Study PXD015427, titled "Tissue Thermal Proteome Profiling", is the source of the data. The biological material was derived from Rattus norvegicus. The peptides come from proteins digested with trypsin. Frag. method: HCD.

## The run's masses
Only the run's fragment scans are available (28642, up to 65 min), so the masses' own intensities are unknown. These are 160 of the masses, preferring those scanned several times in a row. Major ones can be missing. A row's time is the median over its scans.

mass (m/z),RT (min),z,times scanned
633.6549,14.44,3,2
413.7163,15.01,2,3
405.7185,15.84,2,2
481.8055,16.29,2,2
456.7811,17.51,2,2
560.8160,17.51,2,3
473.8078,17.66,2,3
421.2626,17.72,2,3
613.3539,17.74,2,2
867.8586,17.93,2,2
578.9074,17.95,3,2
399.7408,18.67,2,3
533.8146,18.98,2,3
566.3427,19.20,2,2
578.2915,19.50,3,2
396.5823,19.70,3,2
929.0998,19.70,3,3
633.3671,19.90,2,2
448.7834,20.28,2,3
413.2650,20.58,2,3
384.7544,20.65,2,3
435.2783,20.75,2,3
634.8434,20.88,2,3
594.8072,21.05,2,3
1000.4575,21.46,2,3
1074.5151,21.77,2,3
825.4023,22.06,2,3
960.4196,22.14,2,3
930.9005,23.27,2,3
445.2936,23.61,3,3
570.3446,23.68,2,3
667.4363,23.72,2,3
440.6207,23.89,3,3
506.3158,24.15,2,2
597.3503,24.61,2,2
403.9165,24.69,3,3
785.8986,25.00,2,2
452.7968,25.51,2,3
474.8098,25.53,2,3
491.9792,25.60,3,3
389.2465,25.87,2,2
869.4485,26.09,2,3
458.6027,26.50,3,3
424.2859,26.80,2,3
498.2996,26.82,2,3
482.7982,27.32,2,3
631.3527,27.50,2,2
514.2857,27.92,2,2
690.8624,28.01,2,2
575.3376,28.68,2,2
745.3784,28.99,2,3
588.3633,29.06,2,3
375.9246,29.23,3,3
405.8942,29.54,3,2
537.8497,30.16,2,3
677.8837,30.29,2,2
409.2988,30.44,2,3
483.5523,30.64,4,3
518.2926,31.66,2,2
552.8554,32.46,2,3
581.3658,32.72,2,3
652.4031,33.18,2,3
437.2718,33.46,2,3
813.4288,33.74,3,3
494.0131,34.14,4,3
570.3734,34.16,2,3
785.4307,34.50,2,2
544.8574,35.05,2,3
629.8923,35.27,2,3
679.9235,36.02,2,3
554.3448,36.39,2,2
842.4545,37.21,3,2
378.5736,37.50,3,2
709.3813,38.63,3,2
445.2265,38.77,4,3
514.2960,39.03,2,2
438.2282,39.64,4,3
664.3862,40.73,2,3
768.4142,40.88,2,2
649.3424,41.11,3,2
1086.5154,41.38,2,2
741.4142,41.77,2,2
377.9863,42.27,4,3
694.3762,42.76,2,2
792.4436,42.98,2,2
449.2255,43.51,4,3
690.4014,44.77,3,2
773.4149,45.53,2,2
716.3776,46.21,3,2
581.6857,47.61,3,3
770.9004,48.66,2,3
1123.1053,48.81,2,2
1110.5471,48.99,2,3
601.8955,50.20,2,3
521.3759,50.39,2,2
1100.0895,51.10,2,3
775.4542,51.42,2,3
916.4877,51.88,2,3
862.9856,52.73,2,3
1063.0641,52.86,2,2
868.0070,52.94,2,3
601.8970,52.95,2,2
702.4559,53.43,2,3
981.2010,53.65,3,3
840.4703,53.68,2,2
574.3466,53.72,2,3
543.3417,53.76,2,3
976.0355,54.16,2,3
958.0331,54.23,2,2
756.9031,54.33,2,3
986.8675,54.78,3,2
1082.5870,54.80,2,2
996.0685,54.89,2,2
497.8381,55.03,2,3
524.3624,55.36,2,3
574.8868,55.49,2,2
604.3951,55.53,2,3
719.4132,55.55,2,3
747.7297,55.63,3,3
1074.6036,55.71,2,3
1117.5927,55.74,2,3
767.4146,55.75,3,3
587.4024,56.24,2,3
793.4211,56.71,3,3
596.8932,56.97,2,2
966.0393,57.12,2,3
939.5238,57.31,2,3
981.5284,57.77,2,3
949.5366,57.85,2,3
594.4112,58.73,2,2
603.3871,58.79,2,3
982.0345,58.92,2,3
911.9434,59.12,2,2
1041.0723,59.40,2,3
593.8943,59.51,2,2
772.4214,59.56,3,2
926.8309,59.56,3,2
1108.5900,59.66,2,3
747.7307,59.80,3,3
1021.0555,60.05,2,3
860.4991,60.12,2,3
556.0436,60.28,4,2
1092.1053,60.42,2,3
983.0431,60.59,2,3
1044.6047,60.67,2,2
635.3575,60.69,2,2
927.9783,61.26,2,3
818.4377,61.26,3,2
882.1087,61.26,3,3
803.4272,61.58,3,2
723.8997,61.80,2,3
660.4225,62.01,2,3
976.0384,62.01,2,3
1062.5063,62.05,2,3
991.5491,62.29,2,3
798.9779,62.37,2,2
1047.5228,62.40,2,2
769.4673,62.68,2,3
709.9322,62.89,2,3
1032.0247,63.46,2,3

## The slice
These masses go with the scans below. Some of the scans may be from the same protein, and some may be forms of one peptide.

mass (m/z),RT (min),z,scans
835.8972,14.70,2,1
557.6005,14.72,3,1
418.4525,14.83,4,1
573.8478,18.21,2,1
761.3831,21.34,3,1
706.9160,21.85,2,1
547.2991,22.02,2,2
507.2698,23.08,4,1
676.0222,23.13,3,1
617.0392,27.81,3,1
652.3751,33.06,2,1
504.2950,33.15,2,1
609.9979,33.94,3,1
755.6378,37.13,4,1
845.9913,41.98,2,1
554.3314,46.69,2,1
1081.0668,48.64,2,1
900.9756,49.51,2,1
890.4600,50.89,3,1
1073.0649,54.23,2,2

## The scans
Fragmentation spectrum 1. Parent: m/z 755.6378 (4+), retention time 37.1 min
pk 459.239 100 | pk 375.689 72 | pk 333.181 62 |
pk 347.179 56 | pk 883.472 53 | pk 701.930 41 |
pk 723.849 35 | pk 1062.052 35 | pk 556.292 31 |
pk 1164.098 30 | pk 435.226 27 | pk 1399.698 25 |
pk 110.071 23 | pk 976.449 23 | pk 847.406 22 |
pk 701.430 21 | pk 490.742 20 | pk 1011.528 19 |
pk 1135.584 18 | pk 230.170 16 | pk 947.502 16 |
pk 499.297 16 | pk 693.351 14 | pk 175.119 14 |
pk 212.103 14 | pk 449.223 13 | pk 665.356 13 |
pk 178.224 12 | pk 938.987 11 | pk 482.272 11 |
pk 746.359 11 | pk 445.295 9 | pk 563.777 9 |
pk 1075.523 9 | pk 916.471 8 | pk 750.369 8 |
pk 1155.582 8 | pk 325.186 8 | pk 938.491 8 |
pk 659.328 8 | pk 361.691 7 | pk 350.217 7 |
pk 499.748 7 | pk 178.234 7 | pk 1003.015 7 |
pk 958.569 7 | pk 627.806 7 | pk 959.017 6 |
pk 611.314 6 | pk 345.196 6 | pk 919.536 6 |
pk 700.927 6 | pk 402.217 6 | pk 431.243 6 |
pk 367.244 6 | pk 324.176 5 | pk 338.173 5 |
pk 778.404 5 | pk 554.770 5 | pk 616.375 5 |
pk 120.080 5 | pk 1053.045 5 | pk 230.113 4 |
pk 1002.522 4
Plausible peptides: {"(tmt)-DGGPHGFTQQPLRPNLVETSC(cam)PNIR": "very high"}
Assigned peaks: immonium H = 110.07; immonium F = 120.08; y1 = 175.12; internal-PN = 212.10; internal-TQ = 230.11; cleaved tag = 230.17; internal-PNL = 325.19; b5-H2O^2 = 338.17; b1 = 345.20; b5^2 = 347.18; internal-PLR = 367.24; b6^2 = 375.69; b2 = 402.22; a3 = 431.24; b7^2 = 449.22; b3 = 459.24; y4-NH3 = 482.27; b8-H2O^2 = 490.74; y4 = 499.30; b8^2 = 499.75; b9-H2O^2 = 554.77; b4 = 556.29; b9^2 = 563.78; b15^3 = 611.31; b10^2 = 627.81; y5 = 659.33; a5 = 665.36; b5 = 693.35; y6 = 746.36; b6 = 750.37; y13^2 = 778.40; y7 = 847.41; y15^2 = 883.47; b15^2 = 916.47; y16-H2O^2 = 938.49; y16-NH3^2 = 938.99; y16^2 = 947.50; y8 = 976.45; y17-H2O^2 = 1002.52; y17-NH3^2 = 1003.02; y17^2 = 1011.53; y18-H2O^2 = 1053.05; y18^2 = 1062.05; y9 = 1075.52; y19^2 = 1135.58; y20-NH3^2 = 1155.58; y20^2 = 1164.10; y12 = 1399.70

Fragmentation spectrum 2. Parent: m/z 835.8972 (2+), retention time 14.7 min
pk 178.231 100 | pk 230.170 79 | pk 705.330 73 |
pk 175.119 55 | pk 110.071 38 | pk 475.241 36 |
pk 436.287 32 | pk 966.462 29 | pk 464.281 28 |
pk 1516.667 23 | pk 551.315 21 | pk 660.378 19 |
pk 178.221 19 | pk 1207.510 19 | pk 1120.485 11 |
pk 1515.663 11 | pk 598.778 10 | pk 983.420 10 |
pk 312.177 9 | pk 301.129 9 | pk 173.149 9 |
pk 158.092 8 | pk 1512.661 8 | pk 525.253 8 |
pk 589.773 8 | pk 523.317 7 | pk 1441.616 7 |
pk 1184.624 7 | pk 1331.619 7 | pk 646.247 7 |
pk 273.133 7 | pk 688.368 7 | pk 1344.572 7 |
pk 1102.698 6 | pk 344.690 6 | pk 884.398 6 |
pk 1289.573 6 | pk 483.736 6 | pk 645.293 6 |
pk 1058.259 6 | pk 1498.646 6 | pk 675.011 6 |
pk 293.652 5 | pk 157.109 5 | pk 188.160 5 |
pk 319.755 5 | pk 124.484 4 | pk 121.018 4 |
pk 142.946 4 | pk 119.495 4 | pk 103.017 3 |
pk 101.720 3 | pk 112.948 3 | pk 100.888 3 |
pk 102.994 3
Plausible peptides: {"(tmt)-PHSHYDTEYHR": "very high"}
Assigned peaks: immonium H = 110.07; y1-H2O = 157.11; y1-NH3 = 158.09; y1 = 175.12; cleaved tag = 230.17; internal-HY-CO = 273.13; internal-HY = 301.13; y2 = 312.18; a2 = 436.29; b2 = 464.28; y3 = 475.24; b6^2 = 483.74; a3 = 523.32; b7-H2O^2 = 525.25; b3 = 551.32; b8-H2O^2 = 589.77; b8^2 = 598.78; a4 = 660.38; b4 = 688.37; y5 = 705.33; b6 = 966.46; y7 = 983.42; y8 = 1120.49; y9 = 1207.51; y10 = 1344.57

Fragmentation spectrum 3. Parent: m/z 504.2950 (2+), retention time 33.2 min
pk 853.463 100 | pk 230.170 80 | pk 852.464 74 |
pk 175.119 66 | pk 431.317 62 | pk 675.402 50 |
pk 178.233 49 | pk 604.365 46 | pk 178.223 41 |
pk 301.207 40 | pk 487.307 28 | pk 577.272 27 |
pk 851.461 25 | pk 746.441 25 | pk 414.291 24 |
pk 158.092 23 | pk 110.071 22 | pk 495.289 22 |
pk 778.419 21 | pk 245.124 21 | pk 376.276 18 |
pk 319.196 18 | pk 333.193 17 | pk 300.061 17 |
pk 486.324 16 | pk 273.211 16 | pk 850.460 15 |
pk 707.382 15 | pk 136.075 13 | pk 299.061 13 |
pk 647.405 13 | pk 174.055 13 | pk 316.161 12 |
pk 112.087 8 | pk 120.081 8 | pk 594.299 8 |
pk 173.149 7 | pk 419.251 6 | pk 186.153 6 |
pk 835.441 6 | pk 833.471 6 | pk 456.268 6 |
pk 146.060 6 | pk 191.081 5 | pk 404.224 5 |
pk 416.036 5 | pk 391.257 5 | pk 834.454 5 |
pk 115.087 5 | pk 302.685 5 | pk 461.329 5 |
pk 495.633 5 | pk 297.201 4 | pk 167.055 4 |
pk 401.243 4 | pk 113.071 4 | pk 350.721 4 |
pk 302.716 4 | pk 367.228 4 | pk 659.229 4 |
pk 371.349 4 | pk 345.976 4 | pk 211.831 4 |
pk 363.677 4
Plausible peptides: {"(tmt)-ALW(kyn)AASR": "high"}
Assigned peaks: immonium R-NH3 = 112.09; y1-NH3 = 158.09; y1 = 175.12; cleaved tag = 230.17; y2-NH3 = 245.12; a1 = 273.21; b1 = 301.21; y3-NH3 = 316.16; y4 = 404.22; b2 = 414.29; precursor-H2O^2 = 495.29; y5-NH3 = 577.27; y5 = 594.30; b3 = 604.37; a4 = 647.41; b4 = 675.40; y6 = 707.38; b5 = 746.44; b6 = 833.47

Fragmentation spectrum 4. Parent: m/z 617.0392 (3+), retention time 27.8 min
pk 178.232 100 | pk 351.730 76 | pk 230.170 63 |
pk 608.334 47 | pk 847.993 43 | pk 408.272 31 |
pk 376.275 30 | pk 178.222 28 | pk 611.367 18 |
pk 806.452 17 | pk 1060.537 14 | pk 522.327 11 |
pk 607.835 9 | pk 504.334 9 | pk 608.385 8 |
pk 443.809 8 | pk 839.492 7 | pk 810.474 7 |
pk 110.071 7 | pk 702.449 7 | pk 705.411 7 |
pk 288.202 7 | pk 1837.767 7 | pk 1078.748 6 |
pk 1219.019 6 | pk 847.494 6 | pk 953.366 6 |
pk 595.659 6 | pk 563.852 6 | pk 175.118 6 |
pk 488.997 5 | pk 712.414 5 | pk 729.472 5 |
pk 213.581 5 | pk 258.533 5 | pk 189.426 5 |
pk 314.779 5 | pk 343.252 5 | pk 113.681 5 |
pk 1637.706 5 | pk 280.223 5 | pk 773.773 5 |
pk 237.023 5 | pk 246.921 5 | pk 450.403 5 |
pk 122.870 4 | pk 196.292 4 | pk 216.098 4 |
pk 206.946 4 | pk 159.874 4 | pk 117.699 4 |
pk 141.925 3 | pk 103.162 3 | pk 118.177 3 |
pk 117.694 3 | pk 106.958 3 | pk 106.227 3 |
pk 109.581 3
Plausible peptides: {"(tmt)-K(tmt)DIVETSNQK(tmt)": "very high"}
Assigned peaks: cleaved tag = 230.17; b2^2 = 351.73; y1 = 376.28; b3^2 = 408.27; y2 = 504.33; b5^2 = 522.33; b6-H2O^2 = 563.85; precursor-NH3^3 = 611.37; b2 = 702.45; y4 = 705.41; y5 = 806.45

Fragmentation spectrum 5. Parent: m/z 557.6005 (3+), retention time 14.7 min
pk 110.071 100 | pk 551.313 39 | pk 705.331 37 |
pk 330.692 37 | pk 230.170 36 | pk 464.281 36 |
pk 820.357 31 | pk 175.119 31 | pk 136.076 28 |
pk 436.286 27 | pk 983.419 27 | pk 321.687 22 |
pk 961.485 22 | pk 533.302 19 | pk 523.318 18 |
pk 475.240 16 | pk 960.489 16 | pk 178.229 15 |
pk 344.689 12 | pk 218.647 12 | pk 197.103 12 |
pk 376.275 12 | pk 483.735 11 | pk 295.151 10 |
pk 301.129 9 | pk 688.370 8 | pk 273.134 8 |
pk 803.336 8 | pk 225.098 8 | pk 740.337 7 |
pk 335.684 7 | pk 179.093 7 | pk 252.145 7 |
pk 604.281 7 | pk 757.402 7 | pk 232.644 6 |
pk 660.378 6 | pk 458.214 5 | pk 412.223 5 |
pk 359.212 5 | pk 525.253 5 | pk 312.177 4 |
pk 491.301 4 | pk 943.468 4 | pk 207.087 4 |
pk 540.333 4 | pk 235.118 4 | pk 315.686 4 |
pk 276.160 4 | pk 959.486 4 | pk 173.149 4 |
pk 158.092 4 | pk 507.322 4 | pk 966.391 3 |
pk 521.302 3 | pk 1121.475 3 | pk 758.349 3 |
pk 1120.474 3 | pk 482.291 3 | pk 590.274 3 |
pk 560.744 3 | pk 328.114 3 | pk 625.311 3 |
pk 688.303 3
Same neutral mass as scan 2, at another charge and at about the same time. The peaks in common include that scan's b4, b6^2, y1, y2, y3, y5, y7 and y8.
Plausible peptides: {"(tmt)-PHSHYDTEYHR": "very high"}
Assigned peaks: immonium H = 110.07; immonium Y = 136.08; y1-NH3 = 158.09; y1 = 175.12; internal-HS-CO = 197.10; internal-HS-H2O = 207.09; internal-HS = 225.10; cleaved tag = 230.17; b2^2 = 232.64; internal-HY-CO = 273.13; b3^2 = 276.16; y2-NH3 = 295.15; internal-HY = 301.13; y2 = 312.18; b4-H2O^2 = 335.68; b4^2 = 344.69; a2 = 436.29; y3-NH3 = 458.21; b2 = 464.28; y3 = 475.24; b6^2 = 483.74; a3 = 523.32; b7-H2O^2 = 525.25; b3-H2O = 533.30; b3 = 551.31; y8^2 = 560.74; y4 = 604.28; a4 = 660.38; y5-NH3 = 688.30; b4 = 688.37; y5 = 705.33; y6-NH3 = 803.34; y6 = 820.36; y7-NH3 = 966.39; y7 = 983.42; y8 = 1120.47; y8 iso1 = 1121.48

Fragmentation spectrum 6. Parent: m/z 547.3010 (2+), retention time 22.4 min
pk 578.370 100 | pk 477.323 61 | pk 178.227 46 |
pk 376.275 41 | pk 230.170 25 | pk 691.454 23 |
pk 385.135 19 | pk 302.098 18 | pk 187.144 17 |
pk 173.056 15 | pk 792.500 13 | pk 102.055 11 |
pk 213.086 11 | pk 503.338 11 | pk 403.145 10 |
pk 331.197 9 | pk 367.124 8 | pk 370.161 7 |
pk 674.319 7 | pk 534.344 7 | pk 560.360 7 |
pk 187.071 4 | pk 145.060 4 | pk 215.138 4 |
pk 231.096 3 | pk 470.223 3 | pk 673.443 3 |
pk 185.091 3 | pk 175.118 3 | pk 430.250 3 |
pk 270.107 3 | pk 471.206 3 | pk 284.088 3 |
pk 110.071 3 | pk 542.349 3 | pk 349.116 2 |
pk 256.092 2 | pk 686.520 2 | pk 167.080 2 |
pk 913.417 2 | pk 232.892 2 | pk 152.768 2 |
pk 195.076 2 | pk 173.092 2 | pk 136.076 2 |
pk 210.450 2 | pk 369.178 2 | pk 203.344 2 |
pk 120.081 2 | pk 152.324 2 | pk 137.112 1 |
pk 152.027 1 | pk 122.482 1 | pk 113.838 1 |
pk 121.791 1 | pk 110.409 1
Plausible peptides: {"DGETLTTK(tmt)": "very high"}
Assigned peaks: immonium E = 102.06; a2 = 145.06; b2 = 173.06; internal-GE = 187.07; internal-TL-CO = 187.14; internal-ET-H2O = 213.09; internal-TL = 215.14; cleaved tag = 230.17; internal-ET = 231.10; b3-H2O = 284.09; b3 = 302.10; y1 = 376.28; b4-H2O = 385.14; b4 = 403.15; y2 = 477.32; y3-H2O = 560.36; y3 = 578.37; y4-H2O = 673.44; y4 = 691.45; y5 = 792.50

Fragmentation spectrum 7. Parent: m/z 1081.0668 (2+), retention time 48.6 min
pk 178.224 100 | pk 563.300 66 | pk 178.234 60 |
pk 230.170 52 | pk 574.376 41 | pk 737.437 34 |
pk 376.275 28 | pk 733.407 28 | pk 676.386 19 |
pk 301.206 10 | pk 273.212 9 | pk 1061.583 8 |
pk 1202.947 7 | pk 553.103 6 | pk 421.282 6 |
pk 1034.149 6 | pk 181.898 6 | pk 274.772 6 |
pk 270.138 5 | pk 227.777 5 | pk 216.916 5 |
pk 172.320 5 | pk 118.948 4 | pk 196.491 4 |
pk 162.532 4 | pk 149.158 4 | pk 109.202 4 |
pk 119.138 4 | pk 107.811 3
Plausible peptides: {"(tmt)-AFDLGATGVM(ox)TDYPTK(tmt)": "very high"}
Assigned peaks: cleaved tag = 230.17; a1 = 273.21; b1 = 301.21; y1 = 376.28; b3 = 563.30; y3 = 574.38; b4 = 676.39; b5 = 733.41; y4 = 737.44; b9 = 1061.58

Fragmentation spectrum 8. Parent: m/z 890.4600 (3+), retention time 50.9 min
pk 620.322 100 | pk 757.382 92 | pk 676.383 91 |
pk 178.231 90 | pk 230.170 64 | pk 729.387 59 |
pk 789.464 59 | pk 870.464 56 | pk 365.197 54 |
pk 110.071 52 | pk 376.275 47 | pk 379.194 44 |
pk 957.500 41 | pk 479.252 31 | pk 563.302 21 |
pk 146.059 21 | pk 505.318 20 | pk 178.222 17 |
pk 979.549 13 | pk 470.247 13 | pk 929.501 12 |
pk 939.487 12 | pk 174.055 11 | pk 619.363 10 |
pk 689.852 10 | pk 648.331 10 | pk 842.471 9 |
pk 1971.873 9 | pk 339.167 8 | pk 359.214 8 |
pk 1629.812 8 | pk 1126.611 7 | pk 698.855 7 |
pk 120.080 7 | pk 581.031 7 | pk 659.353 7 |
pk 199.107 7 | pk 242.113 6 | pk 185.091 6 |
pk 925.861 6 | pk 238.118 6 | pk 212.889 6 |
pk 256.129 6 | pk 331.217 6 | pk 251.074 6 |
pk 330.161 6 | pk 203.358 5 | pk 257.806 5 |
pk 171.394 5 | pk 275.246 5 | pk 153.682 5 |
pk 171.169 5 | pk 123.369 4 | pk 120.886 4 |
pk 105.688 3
Plausible peptides: {"(tmt)-EGFGHLSPTGTTEFW(kyn)LGNEK(tmt)": "high"}
Assigned peaks: immonium H = 110.07; immonium F = 120.08; internal-SP = 185.09; internal-PT = 199.11; cleaved tag = 230.17; internal-PTG-H2O = 238.12; internal-PTG = 256.13; a1 = 331.22; b1 = 359.21; y1 = 376.28; b5^2 = 379.19; b7-H2O^2 = 470.25; b7^2 = 479.25; y2 = 505.32; b3 = 563.30; y3 = 619.36; b4 = 620.32; b11-H2O^2 = 648.33; y4-NH3 = 659.35; y4 = 676.38; b12-H2O^2 = 698.86; y10^2 = 729.39; b5 = 757.38; y5 = 789.46; a6 = 842.47; b6 = 870.46; a7 = 929.50; b7-H2O = 939.49; b7 = 957.50; y6 = 979.55; y7 = 1126.61

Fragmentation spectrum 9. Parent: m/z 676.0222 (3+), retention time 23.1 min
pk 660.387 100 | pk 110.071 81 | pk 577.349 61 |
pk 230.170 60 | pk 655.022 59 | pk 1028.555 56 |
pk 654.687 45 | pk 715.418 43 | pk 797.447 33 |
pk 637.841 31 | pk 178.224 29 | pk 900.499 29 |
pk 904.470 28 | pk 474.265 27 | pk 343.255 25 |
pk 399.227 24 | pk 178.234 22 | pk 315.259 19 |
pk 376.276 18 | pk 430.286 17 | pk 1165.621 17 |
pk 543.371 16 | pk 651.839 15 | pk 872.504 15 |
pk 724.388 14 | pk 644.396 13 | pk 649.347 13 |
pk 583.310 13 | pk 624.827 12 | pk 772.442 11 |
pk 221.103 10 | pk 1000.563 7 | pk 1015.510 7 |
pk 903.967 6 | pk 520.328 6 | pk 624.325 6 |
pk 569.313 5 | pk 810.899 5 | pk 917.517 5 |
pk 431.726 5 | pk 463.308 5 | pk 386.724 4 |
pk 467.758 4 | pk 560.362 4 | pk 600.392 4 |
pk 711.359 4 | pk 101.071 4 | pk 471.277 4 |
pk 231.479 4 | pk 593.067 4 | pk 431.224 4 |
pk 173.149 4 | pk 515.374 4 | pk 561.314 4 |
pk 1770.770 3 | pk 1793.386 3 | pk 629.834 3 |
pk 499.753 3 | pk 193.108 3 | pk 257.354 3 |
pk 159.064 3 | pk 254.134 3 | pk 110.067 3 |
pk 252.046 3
Plausible peptides: {"(tmt)-LSIGDGQQHHM(ox)GGSK(tmt)": "very high"}
Assigned peaks: immonium Q = 101.07; immonium H = 110.07; cleaved tag = 230.17; a1 = 315.26; b1 = 343.26; y1 = 376.28; y6-CH4SO^2 = 399.23; b2 = 430.29; y6^2 = 431.22; y2 = 463.31; y7-CH4SO^2 = 467.76; y7^2 = 499.75; a3 = 515.37; y3 = 520.33; b3 = 543.37; y4 = 577.35; b9^2 = 583.31; b4 = 600.39; b10^2 = 651.84; precursor-CH4SO^3 = 654.69; precursor-CH4SO^3 iso1 = 655.02; y5-CH4SO = 660.39; b5 = 715.42; y5 = 724.39; b6 = 772.44; y6-CH4SO = 797.45; a7 = 872.50; b7 = 900.50; a8 = 1000.56; b8 = 1028.56; b9 = 1165.62

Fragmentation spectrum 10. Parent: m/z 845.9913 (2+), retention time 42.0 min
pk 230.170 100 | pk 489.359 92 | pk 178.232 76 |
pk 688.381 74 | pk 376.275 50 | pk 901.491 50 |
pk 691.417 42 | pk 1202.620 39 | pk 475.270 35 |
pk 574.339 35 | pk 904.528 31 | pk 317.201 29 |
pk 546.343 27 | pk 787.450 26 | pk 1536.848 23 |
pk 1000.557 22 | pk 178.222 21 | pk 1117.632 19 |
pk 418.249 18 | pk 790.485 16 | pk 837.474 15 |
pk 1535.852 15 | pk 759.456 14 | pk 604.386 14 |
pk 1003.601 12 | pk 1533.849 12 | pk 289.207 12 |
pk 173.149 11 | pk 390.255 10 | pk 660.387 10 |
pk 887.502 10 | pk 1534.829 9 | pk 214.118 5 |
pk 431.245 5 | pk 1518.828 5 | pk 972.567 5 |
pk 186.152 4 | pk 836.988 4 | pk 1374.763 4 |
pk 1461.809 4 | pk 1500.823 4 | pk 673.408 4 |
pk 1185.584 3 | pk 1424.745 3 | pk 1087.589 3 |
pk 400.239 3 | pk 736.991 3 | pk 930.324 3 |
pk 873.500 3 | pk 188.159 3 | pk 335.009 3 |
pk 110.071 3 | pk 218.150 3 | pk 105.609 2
Plausible peptides: {"(tmt)-STGVNVNVSDLK(tmt)": "very high"}
Assigned peaks: internal-VN = 214.12; cleaved tag = 230.17; a1 = 289.21; b1 = 317.20; y1 = 376.28; a2 = 390.26; b2-H2O = 400.24; b2 = 418.25; b3 = 475.27; y2 = 489.36; a4 = 546.34; b4 = 574.34; y3 = 604.39; a5 = 660.39; y4-H2O = 673.41; b5 = 688.38; y4 = 691.42; a6 = 759.46; b6 = 787.45; y5 = 790.49; precursor-H2O^2 = 836.99; precursor-NH3^2 = 837.47; a7 = 873.50; y6-NH3 = 887.50; b7 = 901.49; y6 = 904.53; a8 = 972.57; b8 = 1000.56; y7 = 1003.60; b9 = 1087.59; y8 = 1117.63; b10-NH3 = 1185.58; b10 = 1202.62; y11 = 1374.76

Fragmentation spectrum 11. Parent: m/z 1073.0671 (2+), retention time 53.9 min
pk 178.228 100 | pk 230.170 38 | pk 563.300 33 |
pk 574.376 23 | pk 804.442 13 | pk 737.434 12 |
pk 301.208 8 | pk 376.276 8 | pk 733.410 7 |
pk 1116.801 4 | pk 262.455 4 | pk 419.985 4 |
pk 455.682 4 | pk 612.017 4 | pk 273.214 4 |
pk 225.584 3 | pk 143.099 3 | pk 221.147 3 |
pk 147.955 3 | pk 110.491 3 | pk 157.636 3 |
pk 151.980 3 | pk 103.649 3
Compared with scan 7, the neutral mass is about 16.00 Da lighter. Recurring here: scan 7's b1, b3, b5, y1, y3 and y4.
Plausible peptides: {"(tmt)-AFDLGATGVMTDYPTK(tmt)": "high"}
Assigned peaks: cleaved tag = 230.17; a1 = 273.21; b1 = 301.21; y1 = 376.28; b3 = 563.30; y3 = 574.38; b5 = 733.41; y4 = 737.43; b6 = 804.44

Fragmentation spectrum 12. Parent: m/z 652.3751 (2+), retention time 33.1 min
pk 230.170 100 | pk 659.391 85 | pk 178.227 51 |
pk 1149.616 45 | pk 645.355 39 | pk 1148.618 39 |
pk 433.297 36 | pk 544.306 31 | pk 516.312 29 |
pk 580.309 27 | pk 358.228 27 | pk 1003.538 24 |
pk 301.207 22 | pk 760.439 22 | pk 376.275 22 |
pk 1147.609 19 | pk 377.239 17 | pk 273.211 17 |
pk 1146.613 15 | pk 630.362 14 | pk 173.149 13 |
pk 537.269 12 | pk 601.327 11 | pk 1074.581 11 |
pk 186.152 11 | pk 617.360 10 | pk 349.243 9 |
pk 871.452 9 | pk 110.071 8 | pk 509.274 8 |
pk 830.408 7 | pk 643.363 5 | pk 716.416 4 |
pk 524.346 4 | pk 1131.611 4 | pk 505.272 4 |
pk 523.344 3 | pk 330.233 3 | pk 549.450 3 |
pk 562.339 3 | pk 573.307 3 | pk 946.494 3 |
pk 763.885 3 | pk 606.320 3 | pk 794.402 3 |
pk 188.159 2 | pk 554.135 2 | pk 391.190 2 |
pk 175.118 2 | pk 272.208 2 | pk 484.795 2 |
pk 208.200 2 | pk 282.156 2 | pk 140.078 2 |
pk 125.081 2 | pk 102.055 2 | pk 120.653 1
Plausible peptides: {"(tmt)-AGWTPEGK(tmt)": "very high"}
Assigned peaks: immonium E = 102.06; cleaved tag = 230.17; a1 = 273.21; b1 = 301.21; a2 = 330.23; b2 = 358.23; y1 = 376.28; y2 = 433.30; a3 = 516.31; b3 = 544.31; y3 = 562.34; a4 = 617.36; precursor-H2O^2 = 643.36; b4 = 645.36; y4 = 659.39; y5 = 760.44; b6 = 871.45; y7 = 1003.54

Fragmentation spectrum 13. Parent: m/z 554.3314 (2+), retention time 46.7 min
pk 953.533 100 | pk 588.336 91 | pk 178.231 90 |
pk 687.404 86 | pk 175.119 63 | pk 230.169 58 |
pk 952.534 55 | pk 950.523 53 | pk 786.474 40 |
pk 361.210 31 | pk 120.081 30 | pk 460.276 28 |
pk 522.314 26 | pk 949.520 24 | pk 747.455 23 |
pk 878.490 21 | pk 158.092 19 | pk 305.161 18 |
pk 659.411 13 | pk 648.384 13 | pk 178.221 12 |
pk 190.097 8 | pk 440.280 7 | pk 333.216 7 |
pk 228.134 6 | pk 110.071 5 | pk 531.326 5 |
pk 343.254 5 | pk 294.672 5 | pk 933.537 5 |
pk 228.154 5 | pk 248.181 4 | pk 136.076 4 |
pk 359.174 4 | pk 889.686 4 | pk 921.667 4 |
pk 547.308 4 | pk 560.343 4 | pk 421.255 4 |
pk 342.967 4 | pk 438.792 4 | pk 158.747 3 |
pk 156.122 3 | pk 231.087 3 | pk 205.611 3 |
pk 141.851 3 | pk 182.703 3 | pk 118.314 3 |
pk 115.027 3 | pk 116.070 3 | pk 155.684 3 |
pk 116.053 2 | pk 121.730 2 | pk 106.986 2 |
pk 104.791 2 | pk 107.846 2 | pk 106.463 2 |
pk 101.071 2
Plausible peptides: {"(tmt)-MVQVVFR": "moderate"}
Assigned peaks: immonium Q = 101.07; immonium F = 120.08; y1-NH3 = 158.09; y1 = 175.12; internal-VQ = 228.13; cleaved tag = 230.17; y2-NH3 = 305.16; a1 = 333.22; b1 = 361.21; y3 = 421.26; b2 = 460.28; a3 = 560.34; b3 = 588.34; y5 = 648.38; a4 = 659.41; b4 = 687.40; y6 = 747.46; b5 = 786.47; b6 = 933.54

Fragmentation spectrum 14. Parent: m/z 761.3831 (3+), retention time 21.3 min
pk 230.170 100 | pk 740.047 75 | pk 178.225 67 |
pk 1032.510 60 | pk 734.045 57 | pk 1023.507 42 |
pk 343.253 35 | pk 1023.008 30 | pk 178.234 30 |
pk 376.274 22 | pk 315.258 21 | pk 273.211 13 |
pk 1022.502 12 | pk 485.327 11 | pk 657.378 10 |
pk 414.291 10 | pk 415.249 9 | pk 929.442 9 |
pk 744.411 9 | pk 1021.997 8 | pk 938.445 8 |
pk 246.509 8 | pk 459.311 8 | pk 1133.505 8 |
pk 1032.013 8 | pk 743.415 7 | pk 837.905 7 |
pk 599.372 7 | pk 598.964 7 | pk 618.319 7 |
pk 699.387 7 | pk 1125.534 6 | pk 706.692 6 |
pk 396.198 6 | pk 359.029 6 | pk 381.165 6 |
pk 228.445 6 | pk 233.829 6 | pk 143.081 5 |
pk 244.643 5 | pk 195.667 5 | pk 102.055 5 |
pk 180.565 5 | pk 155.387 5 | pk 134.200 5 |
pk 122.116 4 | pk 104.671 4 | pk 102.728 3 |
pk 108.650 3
Plausible peptides: none found

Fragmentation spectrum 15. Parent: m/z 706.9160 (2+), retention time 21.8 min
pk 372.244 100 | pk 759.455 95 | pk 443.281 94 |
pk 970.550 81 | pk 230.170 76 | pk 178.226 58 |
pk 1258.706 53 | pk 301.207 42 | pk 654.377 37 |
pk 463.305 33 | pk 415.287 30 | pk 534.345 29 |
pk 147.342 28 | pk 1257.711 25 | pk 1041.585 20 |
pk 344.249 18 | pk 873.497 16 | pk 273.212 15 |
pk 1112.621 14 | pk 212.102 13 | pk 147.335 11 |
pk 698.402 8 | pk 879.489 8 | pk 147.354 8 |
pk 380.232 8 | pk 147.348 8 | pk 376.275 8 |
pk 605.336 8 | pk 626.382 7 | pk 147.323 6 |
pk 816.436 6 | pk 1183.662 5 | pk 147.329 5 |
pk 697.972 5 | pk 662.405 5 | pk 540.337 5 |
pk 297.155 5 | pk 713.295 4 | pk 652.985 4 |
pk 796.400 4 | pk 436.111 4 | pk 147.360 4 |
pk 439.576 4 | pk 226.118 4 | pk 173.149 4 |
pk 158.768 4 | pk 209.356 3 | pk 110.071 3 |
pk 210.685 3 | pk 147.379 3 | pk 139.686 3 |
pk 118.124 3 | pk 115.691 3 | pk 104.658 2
Plausible peptides: {"(tmt)-AAAPNPQASK(tmt)": "very high"}
Assigned peaks: internal-PN = 212.10; internal-PQ = 226.12; cleaved tag = 230.17; a1 = 273.21; internal-PQA = 297.16; b1 = 301.21; a2 = 344.25; b2 = 372.24; y1 = 376.28; y5^2 = 380.23; a3 = 415.29; b3 = 443.28; y2 = 463.31; y3 = 534.35; b4 = 540.34; a5 = 626.38; b5 = 654.38; y4 = 662.41; precursor-NH3^2 = 698.40; y5 = 759.46; y6 = 873.50; b7 = 879.49; y7 = 970.55; y8 = 1041.59; y9 = 1112.62

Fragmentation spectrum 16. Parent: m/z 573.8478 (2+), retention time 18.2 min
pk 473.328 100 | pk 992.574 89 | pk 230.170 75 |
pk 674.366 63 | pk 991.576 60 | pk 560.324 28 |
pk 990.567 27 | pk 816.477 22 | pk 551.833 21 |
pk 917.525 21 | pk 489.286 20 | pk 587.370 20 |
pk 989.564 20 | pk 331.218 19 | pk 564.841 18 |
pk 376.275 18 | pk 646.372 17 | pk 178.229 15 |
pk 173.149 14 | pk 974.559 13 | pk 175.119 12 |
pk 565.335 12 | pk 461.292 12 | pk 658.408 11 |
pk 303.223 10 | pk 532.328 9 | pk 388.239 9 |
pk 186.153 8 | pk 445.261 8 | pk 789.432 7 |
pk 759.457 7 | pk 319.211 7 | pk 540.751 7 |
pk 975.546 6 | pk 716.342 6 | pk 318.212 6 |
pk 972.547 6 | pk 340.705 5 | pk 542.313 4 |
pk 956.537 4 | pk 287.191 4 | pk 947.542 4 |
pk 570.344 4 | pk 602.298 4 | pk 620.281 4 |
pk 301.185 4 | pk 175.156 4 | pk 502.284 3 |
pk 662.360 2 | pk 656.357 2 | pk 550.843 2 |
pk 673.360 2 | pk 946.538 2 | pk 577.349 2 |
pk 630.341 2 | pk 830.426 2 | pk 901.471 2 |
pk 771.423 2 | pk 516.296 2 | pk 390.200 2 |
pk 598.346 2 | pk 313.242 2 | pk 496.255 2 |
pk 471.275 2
Plausible peptides: {"(tmt)-TGTANPK(tmt)": "very high"}
Assigned peaks: cleaved tag = 230.17; a1 = 303.22; b1 = 331.22; y1 = 376.28; b2 = 388.24; a3 = 461.29; b3-H2O = 471.28; y2 = 473.33; b3 = 489.29; a4 = 532.33; b4-H2O = 542.31; b4 = 560.32; precursor-H2O^2 = 564.84; precursor-NH3^2 = 565.34; y3-NH3 = 570.34; y3 = 587.37; a5 = 646.37; b5-H2O = 656.36; y4 = 658.41; b5 = 674.37; y5 = 759.46; b6 = 771.42; y6 = 816.48

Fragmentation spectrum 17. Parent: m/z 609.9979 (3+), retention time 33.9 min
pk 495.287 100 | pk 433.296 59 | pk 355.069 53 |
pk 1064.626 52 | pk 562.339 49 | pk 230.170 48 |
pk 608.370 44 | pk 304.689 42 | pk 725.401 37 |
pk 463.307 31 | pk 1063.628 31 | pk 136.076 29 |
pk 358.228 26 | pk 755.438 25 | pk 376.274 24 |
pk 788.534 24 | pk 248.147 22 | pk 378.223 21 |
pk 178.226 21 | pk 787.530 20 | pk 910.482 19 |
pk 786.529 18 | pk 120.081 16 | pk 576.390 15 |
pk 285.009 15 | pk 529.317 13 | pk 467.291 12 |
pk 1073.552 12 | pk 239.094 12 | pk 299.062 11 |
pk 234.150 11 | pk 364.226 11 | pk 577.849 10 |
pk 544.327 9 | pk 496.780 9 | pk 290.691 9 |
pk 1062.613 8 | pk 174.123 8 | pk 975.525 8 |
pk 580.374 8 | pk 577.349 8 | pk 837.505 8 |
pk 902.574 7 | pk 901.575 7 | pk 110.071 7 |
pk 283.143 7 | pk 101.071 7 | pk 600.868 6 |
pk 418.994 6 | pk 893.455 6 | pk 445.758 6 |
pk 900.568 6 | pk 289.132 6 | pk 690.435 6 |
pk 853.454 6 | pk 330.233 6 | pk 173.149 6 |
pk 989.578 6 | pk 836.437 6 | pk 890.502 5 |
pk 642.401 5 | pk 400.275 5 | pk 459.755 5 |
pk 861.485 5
Plausible peptides: {"(tmt)-QHLFYGQYEGK(tmt)": "very high"}
Assigned peaks: immonium Q = 101.07; immonium H = 110.07; immonium F = 120.08; immonium Y = 136.08; cleaved tag = 230.17; b2^2 = 248.15; b3^2 = 304.69; a1 = 330.23; b1 = 358.23; y1 = 376.27; b4^2 = 378.22; y2 = 433.30; b5^2 = 459.76; a2 = 467.29; b2 = 495.29; y3-H2O = 544.33; y3 = 562.34; a3 = 580.37; b3 = 608.37; y4 = 725.40; b4 = 755.44; y5-NH3 = 836.44; y5 = 853.45; y6-NH3 = 893.46; y6 = 910.48; b6 = 975.53; y7 = 1073.55

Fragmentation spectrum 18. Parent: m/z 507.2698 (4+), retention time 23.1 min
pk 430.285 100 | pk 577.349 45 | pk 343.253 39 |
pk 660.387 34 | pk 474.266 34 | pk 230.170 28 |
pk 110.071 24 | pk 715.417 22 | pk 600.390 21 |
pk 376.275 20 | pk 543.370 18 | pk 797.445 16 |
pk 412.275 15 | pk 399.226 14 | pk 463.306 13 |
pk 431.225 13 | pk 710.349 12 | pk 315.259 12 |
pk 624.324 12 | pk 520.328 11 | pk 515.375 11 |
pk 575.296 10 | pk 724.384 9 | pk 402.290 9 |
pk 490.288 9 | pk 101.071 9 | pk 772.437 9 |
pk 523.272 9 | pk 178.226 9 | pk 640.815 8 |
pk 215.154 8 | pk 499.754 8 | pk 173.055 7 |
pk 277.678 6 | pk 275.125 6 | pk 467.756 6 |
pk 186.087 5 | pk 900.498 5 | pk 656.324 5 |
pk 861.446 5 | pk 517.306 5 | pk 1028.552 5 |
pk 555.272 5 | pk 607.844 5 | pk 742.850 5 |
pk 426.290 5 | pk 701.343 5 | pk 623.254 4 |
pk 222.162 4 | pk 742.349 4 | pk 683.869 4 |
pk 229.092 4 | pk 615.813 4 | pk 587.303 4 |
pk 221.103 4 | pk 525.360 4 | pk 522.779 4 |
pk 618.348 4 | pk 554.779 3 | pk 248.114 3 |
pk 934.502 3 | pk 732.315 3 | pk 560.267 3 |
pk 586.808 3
Same neutral mass as scan 9, at another charge and at about the same time. Shared peaks include scan 9's b8, y1, y2, y3, y4, y5, y6^2 and y7^2.
Plausible peptides: {"(tmt)-LSIGDGQQHHM(ox)GGSK(tmt)": "very high"}
Assigned peaks: immonium Q = 101.07; immonium H = 110.07; internal-GD = 173.06; internal-GQ = 186.09; cleaved tag = 230.17; internal-HH = 275.13; a1 = 315.26; b1 = 343.25; y1 = 376.28; y6-CH4SO^2 = 399.23; a2 = 402.29; b2-H2O = 412.28; b2 = 430.29; y6^2 = 431.23; y2 = 463.31; y7-CH4SO^2 = 467.76; y7^2 = 499.75; a3 = 515.38; y3 = 520.33; b3-H2O = 525.36; b3 = 543.37; y8-H2O^2 = 554.78; y8-NH3^2 = 555.27; y4 = 577.35; b4 = 600.39; y10-CH4SO^2 = 624.32; y10^2 = 656.32; y5-CH4SO = 660.39; y12-CH4SO^2 = 710.35; b5 = 715.42; y5 = 724.38; y12^2 = 742.35; y12^2 iso1 = 742.85; b6 = 772.44; y6-CH4SO = 797.45; y6 = 861.45; b7 = 900.50; y7-CH4SO = 934.50; b8 = 1028.55

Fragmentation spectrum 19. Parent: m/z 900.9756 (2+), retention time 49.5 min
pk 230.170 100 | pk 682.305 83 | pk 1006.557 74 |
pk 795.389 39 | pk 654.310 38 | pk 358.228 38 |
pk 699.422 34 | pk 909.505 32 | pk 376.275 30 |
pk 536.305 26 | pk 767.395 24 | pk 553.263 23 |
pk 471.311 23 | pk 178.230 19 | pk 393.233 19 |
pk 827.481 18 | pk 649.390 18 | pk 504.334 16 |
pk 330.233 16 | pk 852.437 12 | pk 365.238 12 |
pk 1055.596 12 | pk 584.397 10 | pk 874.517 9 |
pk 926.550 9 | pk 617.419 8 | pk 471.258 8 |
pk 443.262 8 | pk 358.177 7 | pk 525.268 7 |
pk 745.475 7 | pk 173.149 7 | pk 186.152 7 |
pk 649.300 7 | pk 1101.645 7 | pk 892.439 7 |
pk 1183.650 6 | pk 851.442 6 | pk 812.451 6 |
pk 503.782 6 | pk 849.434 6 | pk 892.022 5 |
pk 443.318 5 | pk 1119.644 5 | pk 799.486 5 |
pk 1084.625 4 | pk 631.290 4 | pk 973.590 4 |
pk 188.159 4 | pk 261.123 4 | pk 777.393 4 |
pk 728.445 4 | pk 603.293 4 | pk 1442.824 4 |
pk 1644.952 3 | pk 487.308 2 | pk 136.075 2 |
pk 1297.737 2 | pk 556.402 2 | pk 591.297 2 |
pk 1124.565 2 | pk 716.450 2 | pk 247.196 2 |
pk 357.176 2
Plausible peptides: {"(tmt)-YC(cam)ELPPYLC(cam)K(tmt)": "very high"}
Assigned peaks: immonium Y = 136.08; cleaved tag = 230.17; internal-PY = 261.12; internal-PPY = 358.18; a1 = 365.24; y1 = 376.28; b1 = 393.23; internal-LPPY = 471.26; y6^2 = 503.78; a2 = 525.27; y2 = 536.31; b2 = 553.26; internal-PPYLC(cam) = 631.29; y3 = 649.39; a3 = 654.31; b3 = 682.31; a4 = 767.40; b4 = 795.39; y4 = 812.45; b5 = 892.44; y5 = 909.51; y6 = 1006.56; y7 = 1119.64

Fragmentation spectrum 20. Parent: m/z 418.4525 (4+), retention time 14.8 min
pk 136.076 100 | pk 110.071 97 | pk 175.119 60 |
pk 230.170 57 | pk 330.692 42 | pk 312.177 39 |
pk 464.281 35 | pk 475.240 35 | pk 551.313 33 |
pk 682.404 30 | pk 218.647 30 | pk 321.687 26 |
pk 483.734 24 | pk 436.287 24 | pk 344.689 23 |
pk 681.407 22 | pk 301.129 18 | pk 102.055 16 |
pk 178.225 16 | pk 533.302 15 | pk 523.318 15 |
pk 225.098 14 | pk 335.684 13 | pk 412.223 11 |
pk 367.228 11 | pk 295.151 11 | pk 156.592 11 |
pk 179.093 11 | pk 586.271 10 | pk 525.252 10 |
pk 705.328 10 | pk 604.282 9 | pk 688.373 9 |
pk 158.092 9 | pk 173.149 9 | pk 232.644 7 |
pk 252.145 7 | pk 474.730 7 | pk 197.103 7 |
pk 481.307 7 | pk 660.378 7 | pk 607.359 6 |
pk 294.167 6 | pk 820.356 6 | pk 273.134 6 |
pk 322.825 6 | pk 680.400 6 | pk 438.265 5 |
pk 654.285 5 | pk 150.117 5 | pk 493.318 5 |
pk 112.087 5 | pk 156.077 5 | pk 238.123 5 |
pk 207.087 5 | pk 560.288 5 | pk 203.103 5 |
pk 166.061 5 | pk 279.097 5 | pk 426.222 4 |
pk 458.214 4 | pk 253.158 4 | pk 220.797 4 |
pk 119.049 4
The same neutral mass as scan 2, in a different charge state and at about the same time. Shared peaks include that scan's b2, b3, b4, b6^2, y1, y2, y3 and y5.
Plausible peptides: {"(tmt)-PHSHYDTEYHR": "very high"}
Assigned peaks: immonium E = 102.06; immonium H = 110.07; immonium R-NH3 = 112.09; immonium Y = 136.08; y2^2 = 156.59; y1-NH3 = 158.09; y1 = 175.12; internal-HS-CO = 197.10; internal-HS-H2O = 207.09; internal-HS = 225.10; cleaved tag = 230.17; b2^2 = 232.64; y3^2 = 238.12; internal-HY-CO = 273.13; internal-YD = 279.10; y2-H2O = 294.17; y2-NH3 = 295.15; internal-HY = 301.13; y2 = 312.18; b6^3 = 322.83; b4-H2O^2 = 335.68; b4^2 = 344.69; b5^2 = 426.22; a2 = 436.29; y3-NH3 = 458.21; b2 = 464.28; b6-H2O^2 = 474.73; y3 = 475.24; b6^2 = 483.73; a3 = 523.32; b7-H2O^2 = 525.25; b3-H2O = 533.30; b3 = 551.31; y4-H2O = 586.27; y4 = 604.28; a4 = 660.38; b4 = 688.37; y5 = 705.33; y6 = 820.36

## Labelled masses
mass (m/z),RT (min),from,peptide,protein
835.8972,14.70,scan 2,(tmt)-PHSHYDTEYHR,Acp6
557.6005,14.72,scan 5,(tmt)-PHSHYDTEYHR,Acp6
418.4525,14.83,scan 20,(tmt)-PHSHYDTEYHR,Acp6
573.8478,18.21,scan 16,(tmt)-TGTANPK(tmt),Dpp8
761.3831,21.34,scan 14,no label,-
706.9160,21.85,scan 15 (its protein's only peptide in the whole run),(tmt)-AAAPNPQASK(tmt),Smc5 (rests on one peptide)
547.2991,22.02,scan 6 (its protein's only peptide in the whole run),DGETLTTK(tmt),Fdx1 (rests on one peptide)
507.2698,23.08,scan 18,(tmt)-LSIGDGQQHHM(ox)GGSK(tmt),Fgg
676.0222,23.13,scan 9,(tmt)-LSIGDGQQHHM(ox)GGSK(tmt),Fgg
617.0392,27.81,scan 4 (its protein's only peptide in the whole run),(tmt)-K(tmt)DIVETSNQK(tmt),Cmtr1 (rests on one peptide)
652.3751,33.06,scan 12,(tmt)-AGWTPEGK(tmt),Dpp8
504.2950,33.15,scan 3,(tmt)-ALW(kyn)AASR,Ipo9
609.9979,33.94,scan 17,(tmt)-QHLFYGQYEGK(tmt),Ipo9
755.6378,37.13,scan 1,(tmt)-DGGPHGFTQQPLRPNLVETSC(cam)PNIR,Dpp8
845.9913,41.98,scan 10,(tmt)-STGVNVNVSDLK(tmt),Gdpd1
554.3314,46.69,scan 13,(tmt)-MVQVVFR (uncertain),"Acp6, if the peptide is right"
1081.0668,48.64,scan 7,(tmt)-AFDLGATGVM(ox)TDYPTK(tmt),Gdpd1
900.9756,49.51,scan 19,(tmt)-YC(cam)ELPPYLC(cam)K(tmt),Gdpd1
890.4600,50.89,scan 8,(tmt)-EGFGHLSPTGTTEFW(kyn)LGNEK(tmt),Fgg
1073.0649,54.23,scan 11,(tmt)-AFDLGATGVMTDYPTK(tmt),Gdpd1

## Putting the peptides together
- Scans 1, 12 and 16: 3 peptides of dipeptidyl-peptidase IV (Dpp8, A6J5D8). These scans cover residues 185-209, 328-334 and 375-382 of its 892 residues.
- Scans 3 and 17: 2 peptides of Importin 9 (Ipo9, D4A857). These scans cover residues 498-504 and 847-857 of its 1041 residues.
- Scans 7, 10, 11 and 19: 3 peptides of Lysophospholipase D GDPD1 (Gdpd1, Q0VGK4). These scans cover residues 94-115 and 289-304 of its 314 residues.
- Scans 8, 9 and 18: 2 peptides of Fibrinogen gamma chain (Fgg, P02680). These scans cover residues 239-258 and 418-432 of its 445 residues.